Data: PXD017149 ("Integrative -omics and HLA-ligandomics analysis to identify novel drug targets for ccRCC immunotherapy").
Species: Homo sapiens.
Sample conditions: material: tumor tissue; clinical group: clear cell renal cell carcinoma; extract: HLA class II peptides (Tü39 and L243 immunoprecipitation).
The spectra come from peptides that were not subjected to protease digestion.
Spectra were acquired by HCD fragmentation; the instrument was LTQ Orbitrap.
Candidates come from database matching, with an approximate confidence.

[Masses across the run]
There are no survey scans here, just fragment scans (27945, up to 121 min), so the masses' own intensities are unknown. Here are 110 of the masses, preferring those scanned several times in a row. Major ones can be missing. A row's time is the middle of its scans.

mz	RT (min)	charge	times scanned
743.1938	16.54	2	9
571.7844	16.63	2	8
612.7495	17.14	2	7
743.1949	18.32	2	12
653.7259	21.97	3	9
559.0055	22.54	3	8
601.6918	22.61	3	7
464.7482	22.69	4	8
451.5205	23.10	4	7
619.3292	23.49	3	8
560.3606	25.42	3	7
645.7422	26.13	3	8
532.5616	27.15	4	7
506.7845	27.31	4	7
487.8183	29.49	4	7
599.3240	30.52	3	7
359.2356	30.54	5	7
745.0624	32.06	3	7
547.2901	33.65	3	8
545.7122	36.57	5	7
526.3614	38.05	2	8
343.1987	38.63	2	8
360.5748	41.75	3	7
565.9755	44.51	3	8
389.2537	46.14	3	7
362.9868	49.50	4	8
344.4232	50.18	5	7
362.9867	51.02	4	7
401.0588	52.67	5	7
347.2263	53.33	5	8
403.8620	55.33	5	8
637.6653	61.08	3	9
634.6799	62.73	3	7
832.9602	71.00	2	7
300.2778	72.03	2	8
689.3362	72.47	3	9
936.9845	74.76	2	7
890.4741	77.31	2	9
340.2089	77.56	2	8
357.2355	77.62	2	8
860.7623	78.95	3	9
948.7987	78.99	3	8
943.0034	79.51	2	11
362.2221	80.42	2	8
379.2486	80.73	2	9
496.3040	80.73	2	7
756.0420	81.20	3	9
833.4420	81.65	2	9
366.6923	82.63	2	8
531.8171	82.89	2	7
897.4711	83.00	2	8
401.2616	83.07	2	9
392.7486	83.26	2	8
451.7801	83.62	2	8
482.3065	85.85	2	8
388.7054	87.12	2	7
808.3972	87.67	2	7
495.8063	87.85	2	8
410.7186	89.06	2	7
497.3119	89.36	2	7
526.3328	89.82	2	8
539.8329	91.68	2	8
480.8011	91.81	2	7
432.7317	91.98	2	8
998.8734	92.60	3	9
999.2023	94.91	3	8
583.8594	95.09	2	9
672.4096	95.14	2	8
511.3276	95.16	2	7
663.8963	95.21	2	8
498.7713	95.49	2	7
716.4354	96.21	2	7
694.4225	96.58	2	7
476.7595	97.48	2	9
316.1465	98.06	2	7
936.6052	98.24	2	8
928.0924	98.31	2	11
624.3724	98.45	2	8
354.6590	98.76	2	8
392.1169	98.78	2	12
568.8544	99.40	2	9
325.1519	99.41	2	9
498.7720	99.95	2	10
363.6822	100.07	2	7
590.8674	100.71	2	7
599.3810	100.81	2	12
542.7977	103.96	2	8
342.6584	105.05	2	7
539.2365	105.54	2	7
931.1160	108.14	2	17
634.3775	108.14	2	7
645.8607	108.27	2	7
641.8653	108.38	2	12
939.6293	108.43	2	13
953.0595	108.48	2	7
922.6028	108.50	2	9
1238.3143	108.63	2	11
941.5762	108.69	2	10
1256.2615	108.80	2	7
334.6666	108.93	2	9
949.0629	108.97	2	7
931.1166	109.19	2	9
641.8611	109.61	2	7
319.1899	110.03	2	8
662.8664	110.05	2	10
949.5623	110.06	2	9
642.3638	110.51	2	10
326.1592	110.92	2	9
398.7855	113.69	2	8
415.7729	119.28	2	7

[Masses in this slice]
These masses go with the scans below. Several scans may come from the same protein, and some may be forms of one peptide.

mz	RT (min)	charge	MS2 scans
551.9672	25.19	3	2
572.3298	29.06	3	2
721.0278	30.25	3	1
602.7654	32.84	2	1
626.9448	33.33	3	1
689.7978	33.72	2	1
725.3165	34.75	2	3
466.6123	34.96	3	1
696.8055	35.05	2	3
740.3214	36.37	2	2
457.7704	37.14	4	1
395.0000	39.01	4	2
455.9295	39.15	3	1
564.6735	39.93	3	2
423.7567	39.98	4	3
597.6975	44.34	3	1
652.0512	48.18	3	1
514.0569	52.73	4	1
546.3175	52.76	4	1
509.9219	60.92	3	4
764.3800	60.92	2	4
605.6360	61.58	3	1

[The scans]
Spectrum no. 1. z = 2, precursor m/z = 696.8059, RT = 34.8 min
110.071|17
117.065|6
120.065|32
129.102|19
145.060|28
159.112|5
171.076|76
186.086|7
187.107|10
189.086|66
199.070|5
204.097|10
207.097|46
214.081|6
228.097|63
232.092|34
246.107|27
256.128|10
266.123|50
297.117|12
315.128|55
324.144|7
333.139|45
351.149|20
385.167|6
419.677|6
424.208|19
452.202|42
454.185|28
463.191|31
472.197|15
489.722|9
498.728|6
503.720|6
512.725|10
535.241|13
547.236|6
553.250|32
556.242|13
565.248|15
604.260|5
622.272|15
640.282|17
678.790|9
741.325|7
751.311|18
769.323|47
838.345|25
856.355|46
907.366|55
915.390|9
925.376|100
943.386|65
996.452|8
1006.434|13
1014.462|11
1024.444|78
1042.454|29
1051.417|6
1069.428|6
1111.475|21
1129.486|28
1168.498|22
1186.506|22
Possible identities: {"AGHWTSESSVSGST": 0.99}
Protein: Fibrinogen alpha chain (FGA, P02671)
Peak labels: 925.376 b9-H2O, 1024.444 b10-H2O, 189.086 y2-H2O, 943.386 b9, 266.123 b3, 769.323 b7, 856.355 b8, 207.097 y2, 333.139 y4-H2O, 452.202 b4, 232.092 int(SGS), 120.065 y1, 553.250 b5, 463.191 b9-H2O²⁺, 1042.454 b10, 145.060 int(SG), 1129.486 b11, 246.107 y3-H2O, 838.345 b8-H2O, 1168.498 b12-H2O, 1186.506 b12, 1111.475 b11-H2O, 351.149 y4, 424.208 a4, 751.311 b7-H2O, 110.071 H immonium, 640.282 b6, 472.197 b9²⁺, 622.272 b6-H2O, 565.248 b11²⁺, 556.242 b11-H2O²⁺, 535.241 b5-H2O, 1014.462 a10, 187.107 int(SV), 512.725 b10-H2O²⁺, 915.390 a9, 741.325 a7, 324.144 int(HW), 214.081 int(SGS-H2O), 385.167 b7²⁺, 117.065 int(SG-CO), 419.677 b8-H2O²⁺, 159.112 int(SV-CO)

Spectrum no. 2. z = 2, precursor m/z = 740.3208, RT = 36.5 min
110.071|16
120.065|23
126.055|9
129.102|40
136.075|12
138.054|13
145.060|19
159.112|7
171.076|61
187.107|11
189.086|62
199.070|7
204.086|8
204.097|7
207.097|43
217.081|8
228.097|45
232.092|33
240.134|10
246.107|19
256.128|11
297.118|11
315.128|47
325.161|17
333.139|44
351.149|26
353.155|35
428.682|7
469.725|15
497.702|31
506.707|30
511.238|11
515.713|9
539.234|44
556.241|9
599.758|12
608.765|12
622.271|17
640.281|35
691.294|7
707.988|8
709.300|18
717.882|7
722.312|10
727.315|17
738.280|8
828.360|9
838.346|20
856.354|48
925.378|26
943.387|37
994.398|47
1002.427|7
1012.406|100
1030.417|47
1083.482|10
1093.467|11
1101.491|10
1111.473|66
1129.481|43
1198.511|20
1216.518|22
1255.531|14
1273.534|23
Relative to scan 1, this peptide measures about 87.03 Da heavier. The peaks in common include that scan's y1, y2 and y4. Moved by the same mass: that scan's b3 to 353.155 (b4 here), b4 to 539.234 (b5 here), b5 to 640.281 (b6 here), b6 to 727.315 (b7 here), b7 to 856.354 (b8 here).
Possible identities: {"SAGHWTSESSVSGST": 0.99}
Protein: Fibrinogen alpha chain (FGA, P02671)
Peak labels: 1012.406 b10-H2O, 1111.473 b11-H2O, 189.086 y2-H2O, 856.354 b8, 1030.417 b10, 539.234 b5, 333.139 y4-H2O, 1129.481 b11, 207.097 y2, 943.387 b9, 353.155 b4, 640.281 b6, 232.092 int(SGS), 506.707 b10-H2O²⁺, 925.378 b9-H2O, 351.149 y4, 1273.534 b13, 120.065 y1, 1216.518 b12, 838.346 b8-H2O, 1198.511 b12-H2O, 145.060 int(SG), 246.107 y3-H2O, 709.300 b7-H2O, 622.271 b6-H2O, 727.315 b7, 325.161 a4, 110.071 H immonium, 1255.531 b13-H2O, 599.758 b12-H2O²⁺, 608.765 b12²⁺, 511.238 a5, 187.107 int(SV), 1101.491 a11, 556.241 b11-H2O²⁺, 515.713 b10²⁺, 828.360 a8, 217.081 int(SE), 159.112 int(SV-CO), 428.682 b8²⁺, 199.070 int(SE-H2O), 1002.427 a10

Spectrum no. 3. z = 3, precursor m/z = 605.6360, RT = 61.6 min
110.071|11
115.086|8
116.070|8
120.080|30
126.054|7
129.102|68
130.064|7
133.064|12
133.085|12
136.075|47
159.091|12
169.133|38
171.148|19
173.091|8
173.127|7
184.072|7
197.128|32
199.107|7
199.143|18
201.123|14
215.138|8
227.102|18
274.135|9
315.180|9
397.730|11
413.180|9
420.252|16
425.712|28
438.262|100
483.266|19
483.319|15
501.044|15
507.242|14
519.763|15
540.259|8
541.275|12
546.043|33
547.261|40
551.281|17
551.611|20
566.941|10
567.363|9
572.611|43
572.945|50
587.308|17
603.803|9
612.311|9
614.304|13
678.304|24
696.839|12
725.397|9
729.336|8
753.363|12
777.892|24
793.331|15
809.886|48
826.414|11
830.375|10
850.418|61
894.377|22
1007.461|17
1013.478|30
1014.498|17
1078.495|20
Possible identities: {"VPPEWKALTDMPQM[Oxidation]R": 0.99}
Protein: Fibrinogen alpha chain (FGA, P02671)
Peak labels: 572.945 y14³⁺ M+1, 809.886 y13²⁺, 572.611 y14³⁺, 547.261 y4, 169.133 a2, 197.128 b2, 678.304 y5, 777.892 y13-CH4SO²⁺, 894.377 y7, 1078.495 y9, 483.266 y4-CH4SO, 1014.498 y9-CH4SO, 1007.461 y8, 793.331 y6, 614.304 y5-CH4SO, 696.839 y11²⁺, 541.275 int(PEWK), 159.091 W immonium, 830.375 y7-CH4SO, 413.180 int(PEW), 725.397 int(PEWKAL), 603.803 y10²⁺, 274.135 y4²⁺, 612.311 int(PEWKA), 729.336 y6-CH4SO, 540.259 y13³⁺

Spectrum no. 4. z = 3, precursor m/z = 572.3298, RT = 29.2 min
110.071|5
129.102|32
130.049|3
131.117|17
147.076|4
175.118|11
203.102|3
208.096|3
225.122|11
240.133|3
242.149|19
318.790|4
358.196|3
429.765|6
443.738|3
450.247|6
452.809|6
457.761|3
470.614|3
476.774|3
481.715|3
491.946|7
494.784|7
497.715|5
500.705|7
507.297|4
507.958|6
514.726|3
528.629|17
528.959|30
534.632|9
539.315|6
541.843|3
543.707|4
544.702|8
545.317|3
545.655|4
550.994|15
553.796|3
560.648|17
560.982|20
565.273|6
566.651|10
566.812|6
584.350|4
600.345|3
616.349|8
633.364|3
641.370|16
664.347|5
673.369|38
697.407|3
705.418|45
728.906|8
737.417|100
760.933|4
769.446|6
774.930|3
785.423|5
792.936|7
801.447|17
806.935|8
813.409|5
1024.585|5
Possible identities: {"LQKNVRAQLVDM[Oxidation]KR": 0.99}
Protein: Fibrinogen alpha chain (FGA, P02671)
Peak labels: 737.417 y12²⁺, 705.418 y12-CH4SO²⁺, 673.369 y11²⁺, 242.149 b2, 801.447 y13²⁺, 641.370 y11-CH4SO²⁺, 550.994 parent-CH4SO³⁺, 225.122 b2-NH3, 175.118 y1, 566.651 parent-NH3³⁺, 534.632 y13³⁺, 728.906 y12-NH3²⁺, 616.349 y10²⁺, 491.946 y12³⁺, 792.936 y13-NH3²⁺, 769.446 y13-CH4SO²⁺, 450.247 y3, 566.812 y9²⁺, 565.273 y4, 664.347 y5, 584.350 y10-CH4SO²⁺, 600.345 y5-CH4SO, 633.364 b11²⁺

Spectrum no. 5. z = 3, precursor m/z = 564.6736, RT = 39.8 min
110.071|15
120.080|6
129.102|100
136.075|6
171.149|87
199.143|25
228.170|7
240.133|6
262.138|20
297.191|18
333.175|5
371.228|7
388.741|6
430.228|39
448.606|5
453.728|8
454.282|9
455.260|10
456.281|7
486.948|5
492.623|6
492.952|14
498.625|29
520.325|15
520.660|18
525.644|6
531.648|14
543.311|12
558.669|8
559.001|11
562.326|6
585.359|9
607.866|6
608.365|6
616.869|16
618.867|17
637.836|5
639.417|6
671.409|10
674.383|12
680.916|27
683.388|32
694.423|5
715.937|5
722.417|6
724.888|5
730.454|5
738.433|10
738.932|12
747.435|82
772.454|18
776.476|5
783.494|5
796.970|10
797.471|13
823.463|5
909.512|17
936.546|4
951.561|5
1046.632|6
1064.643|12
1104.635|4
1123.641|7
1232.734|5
Possible identities: {"VVKEITIHTKLPAKD": 0.99}
Protein: Podocalyxin (PODXL, O00592)
Peak labels: 171.149 a2, 747.435 y13²⁺, 430.228 y4, 683.388 y12²⁺, 498.625 y13³⁺, 199.143 b2, 262.138 y2, 772.454 y7, 297.191 int(PAK), 618.867 y11²⁺, 909.512 y8, 110.071 H immonium, 531.648 y14³⁺, 797.471 y14²⁺ M+1, 543.311 y5, 738.932 y13-H2O²⁺ M+1, 674.383 y12-H2O²⁺, 559.001 parent-NH3³⁺, 738.433 y13-H2O²⁺, 796.970 y14²⁺, 455.260 y8²⁺, 671.409 y6, 558.669 parent-H2O³⁺, 228.170 int(VK), 456.281 b4, 1123.641 y10, 371.228 int(KEI), 562.326 y10²⁺, 783.494 b7, 715.937 b13²⁺, 333.175 y3

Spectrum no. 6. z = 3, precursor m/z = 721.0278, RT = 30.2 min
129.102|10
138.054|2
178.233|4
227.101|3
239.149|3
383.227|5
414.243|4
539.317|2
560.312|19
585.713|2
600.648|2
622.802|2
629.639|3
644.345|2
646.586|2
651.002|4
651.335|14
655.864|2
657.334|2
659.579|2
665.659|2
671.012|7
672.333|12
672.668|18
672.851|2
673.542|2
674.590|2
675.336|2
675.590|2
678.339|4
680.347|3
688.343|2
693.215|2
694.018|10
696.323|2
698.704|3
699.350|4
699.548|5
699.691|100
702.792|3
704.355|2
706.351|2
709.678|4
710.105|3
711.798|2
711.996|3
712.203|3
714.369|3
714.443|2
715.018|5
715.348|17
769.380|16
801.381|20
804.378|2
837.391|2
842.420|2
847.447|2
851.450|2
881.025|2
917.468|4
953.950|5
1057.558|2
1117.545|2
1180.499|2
Possible identities: {"VRQVREM[Oxidation]EAELEDERKQ": 0.90}
Protein: Myosin-9 (MYH9, P35579)
Peak labels: 699.691 parent-CH4SO³⁺, 801.381 b13²⁺, 560.312 y4, 715.348 parent-NH3³⁺, 715.018 parent-H2O³⁺, 917.468 y7, 414.243 y3-NH3, 239.149 b2-NH3, 804.378 y6, 622.802 b10²⁺, 1117.545 y9, 657.334 y5-H2O, 675.336 y5

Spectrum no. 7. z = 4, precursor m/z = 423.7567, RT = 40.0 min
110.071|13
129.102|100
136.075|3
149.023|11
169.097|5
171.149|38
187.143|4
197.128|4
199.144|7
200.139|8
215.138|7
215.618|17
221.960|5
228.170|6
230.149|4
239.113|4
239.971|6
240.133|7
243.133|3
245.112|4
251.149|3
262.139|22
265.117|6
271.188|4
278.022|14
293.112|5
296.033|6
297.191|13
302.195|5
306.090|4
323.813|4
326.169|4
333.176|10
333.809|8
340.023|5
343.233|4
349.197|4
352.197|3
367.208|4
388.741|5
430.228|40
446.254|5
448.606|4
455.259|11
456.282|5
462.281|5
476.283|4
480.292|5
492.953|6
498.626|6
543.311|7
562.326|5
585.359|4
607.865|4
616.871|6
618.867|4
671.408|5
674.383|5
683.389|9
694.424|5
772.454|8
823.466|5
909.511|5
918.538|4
Same neutral mass as scan 5, in a different charge state and at about the same time. Recurring here: that scan's y6, y7, y8, y8²⁺, y10²⁺, y11²⁺, y12²⁺ and y13³⁺.
Possible identities: {"VVKEITIHTKLPAKD": 0.99}
Protein: Podocalyxin (PODXL, O00592)
Peak labels: 430.228 y4, 171.149 a2, 262.139 y2, 215.618 y4²⁺, 297.191 int(PAK), 110.071 H immonium, 455.259 y8²⁺, 333.176 y3, 683.389 y12²⁺, 200.139 int(AK), 772.454 y7, 199.144 b2, 215.138 int(IT), 543.311 y5, 228.170 int(VK), 498.626 y13³⁺, 562.326 y10²⁺, 909.511 y8, 456.282 b4, 446.254 y8-H2O²⁺, 480.292 int(IHTK), 674.383 y12-H2O²⁺, 671.408 y6, 169.097 int(PA), 187.143 int(IT-CO), 343.233 int(TKL), 230.149 int(TK), 367.208 int(HTK), 239.113 int(HT), 618.867 y11²⁺, 197.128 int(IT-H2O), 245.112 y2-NH3, 349.197 int(HTK-H2O), 352.197 int(TIH), 251.149 int(IH), 243.133 int(EI)

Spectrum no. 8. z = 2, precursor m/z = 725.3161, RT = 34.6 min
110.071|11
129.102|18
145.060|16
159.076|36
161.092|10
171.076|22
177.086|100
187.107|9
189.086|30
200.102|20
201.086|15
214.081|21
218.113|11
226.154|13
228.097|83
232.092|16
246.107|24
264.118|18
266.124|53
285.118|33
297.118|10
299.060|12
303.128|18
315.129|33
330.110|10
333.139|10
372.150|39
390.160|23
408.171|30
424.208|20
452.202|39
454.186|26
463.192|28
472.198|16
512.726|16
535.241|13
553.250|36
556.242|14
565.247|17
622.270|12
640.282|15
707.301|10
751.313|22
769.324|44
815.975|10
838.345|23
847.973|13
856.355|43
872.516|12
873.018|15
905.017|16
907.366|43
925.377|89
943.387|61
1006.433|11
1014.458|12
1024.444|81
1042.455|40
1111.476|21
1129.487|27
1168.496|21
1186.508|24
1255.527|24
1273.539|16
Against scan 1, this peptide measures about 57.02 Da heavier. Shared peaks include that scan's b7, b8, b9, b9²⁺, b10, b11, b11²⁺ and b12. Shifted by that mass: scan 1's y1 to 177.086 (y2 here), y2 to 264.118 (y3 here), y4 to 408.171 (y5 here).
Possible identities: {"AGHWTSESSVSGSTG": 0.99}
Protein: Fibrinogen alpha chain (FGA, P02671)
Peak labels: 177.086 y2, 925.377 b9-H2O, 1024.444 b10-H2O, 943.387 b9, 266.124 b3, 769.324 b7, 856.355 b8, 1042.455 b10, 452.202 b4, 159.076 y2-H2O, 553.250 b5, 408.171 y5, 189.086 int(TS), 463.192 b9-H2O²⁺, 1129.487 b11, 246.107 y3-H2O, 1186.508 b12, 1255.527 b13-H2O, 390.160 y5-H2O, 838.345 b8-H2O, 751.313 b7-H2O, 171.076 int(TS-H2O), 214.081 int(SGS-H2O), 1111.476 b11-H2O, 1168.496 b12-H2O, 424.208 a4, 303.128 y4-H2O, 264.118 y3, 565.247 b11²⁺, 232.092 int(SGS), 1273.539 b13, 472.198 b9²⁺, 145.060 int(SG), 512.726 b10-H2O²⁺, 640.282 b6, 556.242 b11-H2O²⁺, 535.241 b5-H2O, 1014.458 a10, 622.270 b6-H2O, 110.071 H immonium, 333.139 int(SGST), 161.092 int(TS-CO), 187.107 int(SV)

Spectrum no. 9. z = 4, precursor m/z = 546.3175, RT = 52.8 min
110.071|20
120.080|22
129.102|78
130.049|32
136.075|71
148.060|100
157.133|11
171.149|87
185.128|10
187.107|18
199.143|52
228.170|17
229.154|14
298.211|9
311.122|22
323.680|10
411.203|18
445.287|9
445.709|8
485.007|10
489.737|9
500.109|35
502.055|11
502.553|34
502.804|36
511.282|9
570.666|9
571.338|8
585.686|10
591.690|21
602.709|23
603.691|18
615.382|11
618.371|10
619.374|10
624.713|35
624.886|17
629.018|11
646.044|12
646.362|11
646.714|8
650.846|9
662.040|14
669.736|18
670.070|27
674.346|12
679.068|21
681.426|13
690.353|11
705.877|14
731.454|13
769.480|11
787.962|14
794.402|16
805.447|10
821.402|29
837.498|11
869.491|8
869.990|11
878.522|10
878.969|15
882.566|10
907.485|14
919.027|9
Possible identities: {"VVVKEITIHTKLPAKDVYE": 0.99}
Protein: Podocalyxin (PODXL, O00592)
Peak labels: 148.060 y1, 171.149 a2, 136.075 Y immonium, 199.143 b2, 624.713 b17³⁺, 130.049 y1-H2O, 821.402 y7, 311.122 y2, 591.690 b16³⁺, 679.068 b18³⁺, 110.071 H immonium, 411.203 y7²⁺, 228.170 int(VK), 624.886 b11²⁺, 878.969 y15²⁺, 662.040 y17³⁺, 681.426 b12²⁺, 674.346 int(PAKDVY), 769.480 b7, 629.018 y16³⁺, 882.566 b8, 878.522 b16-NH3²⁺, 805.447 y14-H2O²⁺, 650.846 y11²⁺, 511.282 int(PAKDV), 298.211 b3

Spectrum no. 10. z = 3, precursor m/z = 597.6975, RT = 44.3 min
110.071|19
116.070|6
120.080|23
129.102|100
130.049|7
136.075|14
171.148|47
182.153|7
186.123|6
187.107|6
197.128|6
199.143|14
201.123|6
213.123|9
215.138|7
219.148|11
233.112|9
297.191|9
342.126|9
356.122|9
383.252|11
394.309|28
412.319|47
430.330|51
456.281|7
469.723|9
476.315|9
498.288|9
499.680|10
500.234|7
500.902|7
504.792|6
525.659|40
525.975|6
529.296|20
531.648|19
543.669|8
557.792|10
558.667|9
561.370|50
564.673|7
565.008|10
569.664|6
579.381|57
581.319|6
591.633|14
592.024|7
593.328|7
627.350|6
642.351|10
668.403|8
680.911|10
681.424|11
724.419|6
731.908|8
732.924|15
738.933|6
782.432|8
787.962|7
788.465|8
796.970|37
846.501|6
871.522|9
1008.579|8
Against scan 5, the neutral mass is about 99.07 Da heavier. Shared peaks include scan 5's b2 and b4. Moved by the same mass, divided by the ion's charge: that scan's y4 to 529.296 (y5 here), y7 to 871.522 (y8 here), y8 to 1008.579 (y9 here), y8²⁺ to 504.792 (y9²⁺ here), y11²⁺ to 668.403 (y12²⁺ here).
Possible identities: {"VVKEITIHTKLPAKDV": 0.99}
Protein: Podocalyxin (PODXL, O00592)
Peak labels: 171.148 a2, 796.970 y14²⁺, 529.296 y5, 531.648 y14³⁺, 110.071 H immonium, 732.924 y13²⁺, 199.143 b2, 565.008 y15³⁺ M+1, 871.522 y8, 297.191 int(PAK), 233.112 y2, 668.403 y12²⁺, 1008.579 y9, 788.465 y14-H2O²⁺ M+1, 564.673 y15³⁺, 787.962 y14-H2O²⁺, 592.024 parent-NH3³⁺, 456.281 b4, 504.792 y9²⁺, 846.501 y15²⁺

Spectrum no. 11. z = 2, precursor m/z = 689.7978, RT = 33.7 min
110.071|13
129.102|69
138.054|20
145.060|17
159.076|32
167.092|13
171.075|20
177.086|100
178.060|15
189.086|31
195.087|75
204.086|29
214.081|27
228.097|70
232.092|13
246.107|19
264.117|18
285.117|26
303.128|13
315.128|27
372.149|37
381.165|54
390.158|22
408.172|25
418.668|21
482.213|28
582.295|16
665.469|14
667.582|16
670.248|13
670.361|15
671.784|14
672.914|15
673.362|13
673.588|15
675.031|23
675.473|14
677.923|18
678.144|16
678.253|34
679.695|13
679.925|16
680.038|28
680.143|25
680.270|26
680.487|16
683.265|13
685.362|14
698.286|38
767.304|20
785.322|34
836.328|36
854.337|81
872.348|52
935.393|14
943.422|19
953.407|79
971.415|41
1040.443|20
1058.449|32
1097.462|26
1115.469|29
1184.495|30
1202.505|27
Relative to scan 8, the neutral mass is about 71.04 Da lighter. The peaks in common include scan 8's y2, y3 and y5. Moved by the same mass: that scan's b3 to 195.087 (b2 here), b4 to 381.165 (b3 here), b5 to 482.213 (b4 here), b7 to 698.286 (b6 here), b8 to 785.322 (b7 here).
Possible identities: {"GHWTSESSVSGSTG": 0.99}
Protein: Fibrinogen alpha chain (FGA, P02671)
Peak labels: 177.086 y2, 854.337 b8-H2O, 953.407 b9-H2O, 195.087 b2, 381.165 b3, 872.348 b8, 971.415 b9, 698.286 b6, 785.322 b7, 159.076 y2-H2O, 1058.449 b10, 189.086 int(TS), 1184.495 y12, 1115.469 b11, 482.213 b4, 1202.505 b12, 214.081 int(SGS-H2O), 680.270 b6-H2O, 1097.462 b11-H2O, 408.172 y5, 390.158 y5-H2O, 767.304 b7-H2O, 1040.443 b10-H2O, 171.075 int(TS-H2O), 246.107 y3-H2O, 943.422 a9, 264.117 y3, 145.060 int(SG), 110.071 H immonium, 167.092 a2, 232.092 int(SGS), 303.128 y4-H2O

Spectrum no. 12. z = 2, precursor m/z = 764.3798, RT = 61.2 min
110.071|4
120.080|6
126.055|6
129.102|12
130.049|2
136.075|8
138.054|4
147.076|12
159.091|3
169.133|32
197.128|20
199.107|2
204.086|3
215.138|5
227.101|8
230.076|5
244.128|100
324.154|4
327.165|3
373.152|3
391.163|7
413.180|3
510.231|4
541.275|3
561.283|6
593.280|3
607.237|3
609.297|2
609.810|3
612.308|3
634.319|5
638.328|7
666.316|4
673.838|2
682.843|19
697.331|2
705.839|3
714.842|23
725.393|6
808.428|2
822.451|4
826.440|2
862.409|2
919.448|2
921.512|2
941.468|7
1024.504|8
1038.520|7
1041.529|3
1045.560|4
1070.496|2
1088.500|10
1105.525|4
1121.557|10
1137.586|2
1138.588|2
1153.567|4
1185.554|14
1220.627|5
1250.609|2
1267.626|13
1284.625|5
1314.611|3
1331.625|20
Compared with scan 3, the neutral mass is about 287.14 Da lighter. Recurring here: that scan's b2. Moved by the same mass, divided by the ion's charge: that scan's y5 to 391.163 (y3 here), y7 to 607.237 (y5 here), y13²⁺ to 666.316 (y11²⁺ here).
Possible identities: {"VPPEWKALTDM[Oxidation]PQ": 0.99}
Protein: Fibrinogen alpha chain (FGA, P02671)
Peak labels: 244.128 y2, 169.133 a2, 714.842 y12²⁺, 1331.625 y11, 197.128 b2, 682.843 y12-CH4SO²⁺, 1267.626 y11-CH4SO, 147.076 y1, 1088.500 y9-NH3, 227.101 y2-NH3, 638.328 int(PPEWK), 391.163 y3, 725.393 int(PEWKAL), 1284.625 b11, 1220.627 b11-CH4SO, 215.138 int(LT), 634.319 y11-CH4SO²⁺, 1105.525 y9, 324.154 int(PPE), 666.316 y11²⁺, 510.231 int(PPEW), 541.275 int(PEWK), 612.308 int(PEWKA), 705.839 y12-H2O²⁺, 1041.529 y9-CH4SO, 607.237 y5, 373.152 y3-H2O, 159.091 W immonium, 413.180 int(PEW), 327.165 y3-CH4SO, 130.049 y1-NH3, 1138.588 b10 M+1, 1137.586 b10, 919.448 y8, 808.428 b7, 609.297 b5, 921.512 b8

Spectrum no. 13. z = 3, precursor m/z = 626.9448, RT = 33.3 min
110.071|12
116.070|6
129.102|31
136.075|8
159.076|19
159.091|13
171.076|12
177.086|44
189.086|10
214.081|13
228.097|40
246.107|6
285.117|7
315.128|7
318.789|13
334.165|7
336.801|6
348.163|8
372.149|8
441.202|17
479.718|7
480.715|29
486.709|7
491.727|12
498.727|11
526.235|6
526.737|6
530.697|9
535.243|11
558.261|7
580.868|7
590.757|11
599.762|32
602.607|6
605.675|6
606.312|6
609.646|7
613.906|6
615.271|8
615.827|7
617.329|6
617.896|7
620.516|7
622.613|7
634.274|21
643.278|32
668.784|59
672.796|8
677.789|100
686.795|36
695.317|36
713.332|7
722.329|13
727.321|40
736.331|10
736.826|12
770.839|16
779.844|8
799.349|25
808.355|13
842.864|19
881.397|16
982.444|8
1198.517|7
Against scan 8, the neutral mass is about 429.19 Da heavier. The peaks in common include scan 8's y2. Moved by the same mass, divided by the ion's charge: scan 8's b3 to 695.317 (b7 here), b4 to 881.397 (b8 here), b5 to 982.444 (b9 here), b7 to 1198.517 (b11 here), b9²⁺ to 686.795 (b13²⁺ here).
Possible identities: {"ERGSAGHWTSESSVSGSTG": 0.99}
Protein: Fibrinogen alpha chain (FGA, P02671)
Peak labels: 677.789 b13-H2O²⁺, 177.086 y2, 727.321 b14-H2O²⁺, 686.795 b13²⁺, 695.317 b7, 599.762 b11²⁺, 643.278 b12²⁺, 799.349 b16-H2O²⁺, 634.274 b12-H2O²⁺, 159.076 y2-H2O, 842.864 b17-H2O²⁺, 441.202 b8²⁺, 881.397 b8, 770.839 b15-H2O²⁺, 159.091 W immonium, 808.355 b16²⁺, 171.076 int(TS-H2O), 736.826 b14²⁺ M+1, 110.071 H immonium, 491.727 b9²⁺, 535.243 b10²⁺, 590.757 b11-H2O²⁺, 189.086 int(TS), 736.331 b14²⁺, 982.444 b9, 779.844 b15²⁺, 348.163 b7²⁺, 1198.517 b11, 558.261 b6, 246.107 y3-H2O, 526.737 b10-H2O²⁺ M+1, 526.235 b10-H2O²⁺

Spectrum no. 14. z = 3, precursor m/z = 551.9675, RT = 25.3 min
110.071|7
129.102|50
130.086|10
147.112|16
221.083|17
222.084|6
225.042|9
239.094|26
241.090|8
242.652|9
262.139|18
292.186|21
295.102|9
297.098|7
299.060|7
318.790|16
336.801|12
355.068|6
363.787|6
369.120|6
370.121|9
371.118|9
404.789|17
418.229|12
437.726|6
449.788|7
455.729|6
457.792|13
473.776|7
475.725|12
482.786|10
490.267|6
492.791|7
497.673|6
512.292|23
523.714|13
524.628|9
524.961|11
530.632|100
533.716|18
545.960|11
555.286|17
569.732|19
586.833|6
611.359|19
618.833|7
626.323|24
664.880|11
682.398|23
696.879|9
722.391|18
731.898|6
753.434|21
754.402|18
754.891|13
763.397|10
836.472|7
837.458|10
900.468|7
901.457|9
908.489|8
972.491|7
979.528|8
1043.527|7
Possible identities: {"GARNIVAAM[Oxidation]KAHGVDK": 0.99}
Protein: Flavin reductase (NADPH) (BLVRB, P30043)
Peak labels: 530.632 parent-CH4SO³⁺, 129.102 y1-H2O, 626.323 y6, 682.398 b7, 512.292 b5, 753.434 b8, 611.359 b6, 262.139 y2, 555.286 y5, 147.112 y1, 418.229 y4, 545.960 parent-H2O³⁺, 837.458 y8-CH4SO, 130.086 y1-NH3, 696.879 b14²⁺, 901.457 y8, 908.489 y9-CH4SO, 979.528 y10-CH4SO, 110.071 H immonium, 618.833 b12²⁺, 1043.527 y10, 836.472 b9-CH4SO, 900.468 b9, 972.491 y9

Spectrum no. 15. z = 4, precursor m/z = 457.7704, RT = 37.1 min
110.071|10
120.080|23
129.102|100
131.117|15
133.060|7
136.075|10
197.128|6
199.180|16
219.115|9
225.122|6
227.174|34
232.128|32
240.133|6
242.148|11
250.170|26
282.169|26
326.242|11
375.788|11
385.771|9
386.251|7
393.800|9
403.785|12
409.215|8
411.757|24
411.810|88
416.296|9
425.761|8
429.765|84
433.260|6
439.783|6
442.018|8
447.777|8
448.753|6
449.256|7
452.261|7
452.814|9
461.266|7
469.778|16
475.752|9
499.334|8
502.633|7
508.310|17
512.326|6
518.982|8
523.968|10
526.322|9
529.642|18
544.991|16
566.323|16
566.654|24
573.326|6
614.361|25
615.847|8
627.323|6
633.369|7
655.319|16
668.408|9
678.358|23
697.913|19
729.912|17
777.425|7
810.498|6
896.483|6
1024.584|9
Compared with scan 4, this peptide measures about 113.08 Da heavier. The peaks in common include that scan's b2 and b11²⁺. Shifted by that mass, divided by the ion's charge: that scan's y4 to 678.358 (y5 here), y5 to 777.425 (y6 here), y11²⁺ to 729.912 (y12²⁺ here), y12³⁺ to 529.642 (y13³⁺ here).
Possible identities: {"LQKNVRAQLVDM[Oxidation]KRL": 0.99}
Protein: Fibrinogen alpha chain (FGA, P02671)
Peak labels: 282.169 y4²⁺, 250.170 y4-CH4SO²⁺, 614.361 y5-CH4SO, 566.654 b14³⁺ M+1, 678.358 y5, 697.913 y12-CH4SO²⁺, 529.642 y13³⁺, 729.912 y12²⁺, 469.778 b8²⁺, 566.323 b14³⁺, 242.148 b2, 416.296 y3, 526.322 b9²⁺, 499.334 y4-CH4SO, 633.369 b11²⁺, 777.425 y6, 461.266 b8-NH3²⁺, 225.122 b2-NH3, 810.498 b7

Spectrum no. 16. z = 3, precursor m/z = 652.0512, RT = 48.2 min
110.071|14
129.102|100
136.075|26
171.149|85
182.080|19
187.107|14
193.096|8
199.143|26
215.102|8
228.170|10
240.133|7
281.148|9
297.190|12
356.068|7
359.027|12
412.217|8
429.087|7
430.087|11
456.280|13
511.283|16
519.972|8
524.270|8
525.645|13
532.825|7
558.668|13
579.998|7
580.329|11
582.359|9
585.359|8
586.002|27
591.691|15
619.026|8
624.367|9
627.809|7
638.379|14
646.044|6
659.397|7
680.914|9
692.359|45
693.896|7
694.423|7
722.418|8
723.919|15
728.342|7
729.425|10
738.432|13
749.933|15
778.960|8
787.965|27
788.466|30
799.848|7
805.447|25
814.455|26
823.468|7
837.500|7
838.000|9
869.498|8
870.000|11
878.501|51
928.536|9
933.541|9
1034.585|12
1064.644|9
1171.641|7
Against scan 10, the neutral mass is about 163.06 Da heavier. The peaks in common include that scan's b2 and b4. Moved by the same mass, divided by the ion's charge: scan 10's y5 to 692.359 (y6 here), y8 to 1034.585 (y9 here), y9 to 1171.641 (y10 here), y12²⁺ to 749.933 (y13²⁺ here), y13²⁺ to 814.455 (y14²⁺ here).
Possible identities: {"VVKEITIHTKLPAKDVY": 0.99}
Protein: Podocalyxin (PODXL, O00592)
Peak labels: 171.149 a2, 878.501 y15²⁺, 692.359 y6, 586.002 y15³⁺, 814.455 y14²⁺, 199.143 b2, 136.075 Y immonium, 805.447 y7, 182.080 y1, 511.283 int(PAKDV), 749.933 y13²⁺, 110.071 H immonium, 187.107 int(DV-CO), 456.280 b4, 1034.585 y9, 297.190 int(PAK), 870.000 y15-H2O²⁺ M+1, 228.170 int(VK), 933.541 y8, 838.000 b15²⁺ M+1, 281.148 y2, 869.498 y15-H2O²⁺, 619.026 y16³⁺, 412.217 int(PAKD), 524.270 y4, 215.102 int(DV), 837.500 b15²⁺, 1171.641 y10, 646.044 parent-H2O³⁺

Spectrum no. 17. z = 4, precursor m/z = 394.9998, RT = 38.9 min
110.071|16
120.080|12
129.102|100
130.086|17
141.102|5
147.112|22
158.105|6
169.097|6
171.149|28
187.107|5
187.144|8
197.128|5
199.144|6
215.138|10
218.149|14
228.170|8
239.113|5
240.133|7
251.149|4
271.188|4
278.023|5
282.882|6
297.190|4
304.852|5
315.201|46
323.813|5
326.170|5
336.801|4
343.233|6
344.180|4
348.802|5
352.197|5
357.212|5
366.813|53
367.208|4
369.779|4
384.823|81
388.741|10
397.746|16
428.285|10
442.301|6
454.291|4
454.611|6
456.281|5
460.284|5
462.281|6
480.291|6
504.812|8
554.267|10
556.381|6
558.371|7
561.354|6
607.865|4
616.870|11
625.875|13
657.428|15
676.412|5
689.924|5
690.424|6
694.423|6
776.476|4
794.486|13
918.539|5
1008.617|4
Compared with scan 7, this peptide measures about 115.03 Da lighter. The peaks in common include that scan's b2 and b4. Moved by the same mass, divided by the ion's charge: scan 7's y2 to 147.112 (y1 here), y3 to 218.149 (y2 here), y4 to 315.201 (y3 here), y4²⁺ to 158.105 (y3²⁺ here), y5 to 428.285 (y4 here).
Possible identities: {"VVKEITIHTKLPAK": 0.99}
Protein: Podocalyxin (PODXL, O00592)
Peak labels: 129.102 y1-H2O, 315.201 y3, 171.149 a2, 147.112 y1, 130.086 y1-NH3, 110.071 H immonium, 397.746 y7²⁺, 657.428 y6, 218.149 y2, 794.486 y7, 625.875 y11²⁺, 616.870 y11-H2O²⁺, 388.741 y7-H2O²⁺, 428.285 y4, 504.812 y9²⁺, 480.291 int(IHTK), 343.233 int(TKL), 199.144 b2, 690.424 y12²⁺ M+1, 561.354 y10²⁺, 158.105 y3²⁺, 556.381 y5, 357.212 int(VKE), 326.170 int(EIT-H2O), 460.284 y12³⁺, 456.281 b4, 352.197 int(TIH), 689.924 y12²⁺, 454.291 y8²⁺, 344.180 int(EIT), 297.190 y3-H2O, 367.208 int(HTK), 776.476 y7-H2O, 1008.617 y9

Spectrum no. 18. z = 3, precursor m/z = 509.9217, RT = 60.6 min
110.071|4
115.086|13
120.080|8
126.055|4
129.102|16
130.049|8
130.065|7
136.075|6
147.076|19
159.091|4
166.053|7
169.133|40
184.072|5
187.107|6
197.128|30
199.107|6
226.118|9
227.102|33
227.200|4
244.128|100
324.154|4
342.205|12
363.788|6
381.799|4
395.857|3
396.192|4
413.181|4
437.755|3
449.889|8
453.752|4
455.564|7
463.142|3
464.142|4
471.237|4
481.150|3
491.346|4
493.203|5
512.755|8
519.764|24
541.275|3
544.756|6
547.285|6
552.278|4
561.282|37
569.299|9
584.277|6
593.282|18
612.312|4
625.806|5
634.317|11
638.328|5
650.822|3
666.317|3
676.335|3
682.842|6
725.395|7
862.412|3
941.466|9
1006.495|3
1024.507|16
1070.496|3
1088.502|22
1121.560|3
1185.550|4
The same neutral mass as scan 12, in a different charge state. Recurring here: that scan's b2, y1, y2 and y11²⁺.
Possible identities: {"VPPEWKALTDM[Oxidation]PQ": 0.90}
Protein: Fibrinogen alpha chain (FGA, P02671)
Peak labels: 244.128 y2, 169.133 a2, 227.102 y2-NH3, 197.128 b2, 1088.502 y9-NH3, 147.076 y1, 634.317 y11-CH4SO²⁺, 569.299 b10²⁺, 226.118 y2-H2O, 130.049 y1-NH3, 725.395 int(PEWKAL), 544.756 y9-NH3²⁺, 638.328 int(PPEWK), 324.154 int(PPE), 612.312 int(PEWKA), 159.091 W immonium, 413.181 int(PEW), 541.275 int(PEWK), 666.317 y11²⁺

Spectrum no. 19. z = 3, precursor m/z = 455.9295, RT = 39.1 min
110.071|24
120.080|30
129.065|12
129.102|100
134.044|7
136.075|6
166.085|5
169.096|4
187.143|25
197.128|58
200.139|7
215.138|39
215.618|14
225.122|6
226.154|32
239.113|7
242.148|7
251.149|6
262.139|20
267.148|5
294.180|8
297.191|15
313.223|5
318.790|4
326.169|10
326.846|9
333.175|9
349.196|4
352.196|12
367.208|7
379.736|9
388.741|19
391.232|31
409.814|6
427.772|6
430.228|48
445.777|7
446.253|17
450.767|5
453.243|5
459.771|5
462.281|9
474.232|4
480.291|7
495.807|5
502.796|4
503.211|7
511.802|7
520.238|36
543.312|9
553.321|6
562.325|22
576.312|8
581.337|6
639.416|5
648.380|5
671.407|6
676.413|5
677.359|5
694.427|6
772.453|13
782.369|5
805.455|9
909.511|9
Relative to scan 7, this peptide measures about 326.23 Da lighter. The peaks in common include scan 7's y3, y4, y4²⁺, y5, y6, y7, y8 and y10²⁺.
Possible identities: {"EITIHTKLPAKD": 0.99}
Protein: Podocalyxin (PODXL, O00592)
Peak labels: 430.228 y4, 215.138 a2, 110.071 H immonium, 562.325 y10²⁺, 262.139 y2, 446.253 y8-H2O²⁺, 297.191 int(PAK), 215.618 y4²⁺, 772.453 y7, 352.196 int(TIH), 326.169 b3-H2O, 909.511 y8, 805.455 b7-H2O, 333.175 y3, 543.312 y5, 576.312 b5-H2O, 134.044 y1, 511.802 y9²⁺, 480.291 int(IHTK), 367.208 int(HTK), 553.321 y10-H2O²⁺, 671.407 y6, 225.122 b2-H2O, 453.243 int(TIHT), 677.359 b6-H2O, 459.771 b8-H2O²⁺, 502.796 y9-H2O²⁺, 349.196 int(HTK-H2O)

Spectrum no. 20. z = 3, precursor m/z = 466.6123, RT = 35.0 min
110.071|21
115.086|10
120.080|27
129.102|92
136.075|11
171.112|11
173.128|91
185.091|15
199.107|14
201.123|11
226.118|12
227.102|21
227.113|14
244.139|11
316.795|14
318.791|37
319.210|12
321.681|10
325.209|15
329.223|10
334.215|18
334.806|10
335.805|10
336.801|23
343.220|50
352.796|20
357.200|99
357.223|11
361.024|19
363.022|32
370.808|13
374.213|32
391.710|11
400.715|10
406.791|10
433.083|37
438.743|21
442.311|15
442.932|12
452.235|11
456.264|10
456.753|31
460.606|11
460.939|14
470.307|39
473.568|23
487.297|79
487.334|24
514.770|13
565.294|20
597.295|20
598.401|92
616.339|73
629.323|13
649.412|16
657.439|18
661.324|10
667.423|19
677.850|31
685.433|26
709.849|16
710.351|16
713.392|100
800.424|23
Possible identities: {"SRILKSPEIQRA": 0.99}
Protein: Large ribosomal subunit protein uL4 (RPL4, P36578)
Peak labels: 713.392 y6, 357.200 y6²⁺, 598.401 b5, 487.297 y4, 616.339 y5, 343.220 b6²⁺, 470.307 b4, 374.213 y3, 685.433 b6, 800.424 y7, 227.102 int(PE), 667.423 b6-H2O, 334.215 b6-H2O²⁺, 657.439 a6, 185.091 int(SP), 442.311 a4, 227.113 b2-NH3, 199.107 int(PE-CO), 460.939 parent-NH3³⁺, 357.223 b3, 244.139 b2, 391.710 y7-H2O²⁺, 460.606 parent-H2O³⁺, 456.264 b8²⁺, 400.715 y7²⁺

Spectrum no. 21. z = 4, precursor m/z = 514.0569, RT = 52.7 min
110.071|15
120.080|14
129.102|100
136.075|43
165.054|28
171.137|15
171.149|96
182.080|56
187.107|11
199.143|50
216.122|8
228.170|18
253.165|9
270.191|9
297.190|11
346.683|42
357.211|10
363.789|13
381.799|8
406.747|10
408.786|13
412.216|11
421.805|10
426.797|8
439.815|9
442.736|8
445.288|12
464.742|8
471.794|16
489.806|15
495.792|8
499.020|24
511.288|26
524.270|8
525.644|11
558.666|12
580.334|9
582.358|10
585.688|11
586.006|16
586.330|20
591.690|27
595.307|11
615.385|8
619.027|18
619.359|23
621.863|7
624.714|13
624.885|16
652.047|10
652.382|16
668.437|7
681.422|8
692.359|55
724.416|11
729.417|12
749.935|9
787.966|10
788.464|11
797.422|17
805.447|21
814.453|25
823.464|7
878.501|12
Compared with scan 16, this peptide measures about 99.07 Da heavier. The peaks in common include scan 16's y4, y6, y7, y13²⁺, y14²⁺, y15²⁺, y15³⁺ and y16³⁺.
Possible identities: {"VVVKEITIHTKLPAKDVY": 0.99}
Protein: Podocalyxin (PODXL, O00592)
Peak labels: 171.149 a2, 182.080 y1, 692.359 y6, 199.143 b2, 136.075 Y immonium, 346.683 y6²⁺, 591.690 b16³⁺, 511.288 int(PAKDV), 814.453 y14²⁺, 619.359 y16³⁺ M+1, 805.447 y7, 586.330 y10²⁺, 228.170 int(VK), 619.027 y16³⁺, 586.006 y15³⁺, 624.885 b11²⁺, 652.382 y17³⁺ M+1, 110.071 H immonium, 624.714 b17³⁺, 878.501 y15²⁺, 595.307 y5, 297.190 int(PAK), 412.216 int(PAKD), 652.047 y17³⁺, 357.211 int(VKE), 749.935 y13²⁺, 524.270 y4, 681.422 b12²⁺, 668.437 b6

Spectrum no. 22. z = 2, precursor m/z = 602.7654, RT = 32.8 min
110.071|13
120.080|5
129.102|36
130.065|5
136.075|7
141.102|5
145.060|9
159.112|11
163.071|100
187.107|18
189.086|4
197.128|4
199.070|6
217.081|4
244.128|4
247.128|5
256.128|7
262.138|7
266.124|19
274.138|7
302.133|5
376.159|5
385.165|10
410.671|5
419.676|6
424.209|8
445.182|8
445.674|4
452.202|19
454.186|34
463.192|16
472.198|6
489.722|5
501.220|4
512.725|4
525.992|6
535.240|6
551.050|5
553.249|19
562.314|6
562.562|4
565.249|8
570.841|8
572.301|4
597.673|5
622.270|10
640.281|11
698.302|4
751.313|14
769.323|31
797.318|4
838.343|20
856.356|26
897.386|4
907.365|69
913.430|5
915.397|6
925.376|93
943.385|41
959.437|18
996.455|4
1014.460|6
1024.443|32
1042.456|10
Against scan 1, the neutral mass is about 188.08 Da lighter. Recurring here: scan 1's b5, b6, b7, b7²⁺, b8, b9, b9²⁺ and b10. Shifted by that mass: that scan's y4 to 163.071 (y2 here).
Possible identities: {"AGHWTSESSVSG": 0.99}
Protein: Fibrinogen alpha chain (FGA, P02671)
Peak labels: 163.071 y2, 925.376 b9-H2O, 943.385 b9, 1024.443 b10-H2O, 769.323 b7, 856.356 b8, 838.343 b8-H2O, 266.124 b3, 553.249 b5, 452.202 b4, 187.107 int(SV), 463.192 b9-H2O²⁺, 751.313 b7-H2O, 110.071 H immonium, 159.112 int(SV-CO), 640.281 b6, 385.165 b7²⁺, 622.270 b6-H2O, 1042.456 b10, 145.060 y2-H2O, 565.249 y6, 424.209 a4, 256.128 int(SSV-H2O), 274.138 int(SSV), 262.138 y3, 472.198 b9²⁺, 915.397 a9, 419.676 b8-H2O²⁺, 535.240 b5-H2O, 199.070 int(SE-H2O), 1014.460 a10, 376.159 b7-H2O²⁺, 512.725 b10-H2O²⁺, 217.081 int(SE), 189.086 int(TS), 244.128 y3-H2O

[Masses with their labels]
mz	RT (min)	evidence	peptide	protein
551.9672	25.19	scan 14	GARNIVAAM[Oxidation]KAHGVDK	BLVRB
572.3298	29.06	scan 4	LQKNVRAQLVDM[Oxidation]KR	FGA
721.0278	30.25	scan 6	VRQVREM[Oxidation]EAELEDERKQ	MYH9
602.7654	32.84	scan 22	AGHWTSESSVSG	FGA
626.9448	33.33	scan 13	ERGSAGHWTSESSVSGSTG	FGA
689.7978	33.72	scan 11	GHWTSESSVSGSTG	FGA
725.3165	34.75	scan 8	AGHWTSESSVSGSTG	FGA
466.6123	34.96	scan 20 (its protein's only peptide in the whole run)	SRILKSPEIQRA	RPL4 (rests on one peptide)
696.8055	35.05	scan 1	AGHWTSESSVSGST	FGA
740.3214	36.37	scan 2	SAGHWTSESSVSGST	FGA
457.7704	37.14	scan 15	LQKNVRAQLVDM[Oxidation]KRL	FGA
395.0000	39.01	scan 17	VVKEITIHTKLPAK	PODXL
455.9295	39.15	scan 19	EITIHTKLPAKD	PODXL
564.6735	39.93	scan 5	VVKEITIHTKLPAKD	PODXL
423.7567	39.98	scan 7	VVKEITIHTKLPAKD	PODXL
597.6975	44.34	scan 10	VVKEITIHTKLPAKDV	PODXL
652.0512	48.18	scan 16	VVKEITIHTKLPAKDVY	PODXL
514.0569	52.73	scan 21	VVVKEITIHTKLPAKDVY	PODXL
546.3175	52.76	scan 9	VVVKEITIHTKLPAKDVYE	PODXL
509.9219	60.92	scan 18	VPPEWKALTDM[Oxidation]PQ	FGA
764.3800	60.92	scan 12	VPPEWKALTDM[Oxidation]PQ	FGA
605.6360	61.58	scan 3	VPPEWKALTDMPQM[Oxidation]R	FGA

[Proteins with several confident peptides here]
- Scans 1, 2, 3, 4, 8, 11, 12, 13, 15, 18 and 22: 10 peptides of Fibrinogen alpha chain (FGA, P02671). These scans cover residues 155-169, 244-258 and 366-384 of its 866 residues.
- Scans 5, 7, 9, 10, 16, 17, 19 and 21: 7 peptides of Podocalyxin (PODXL, O00592). These scans cover residues 408-426 of its 558 residues.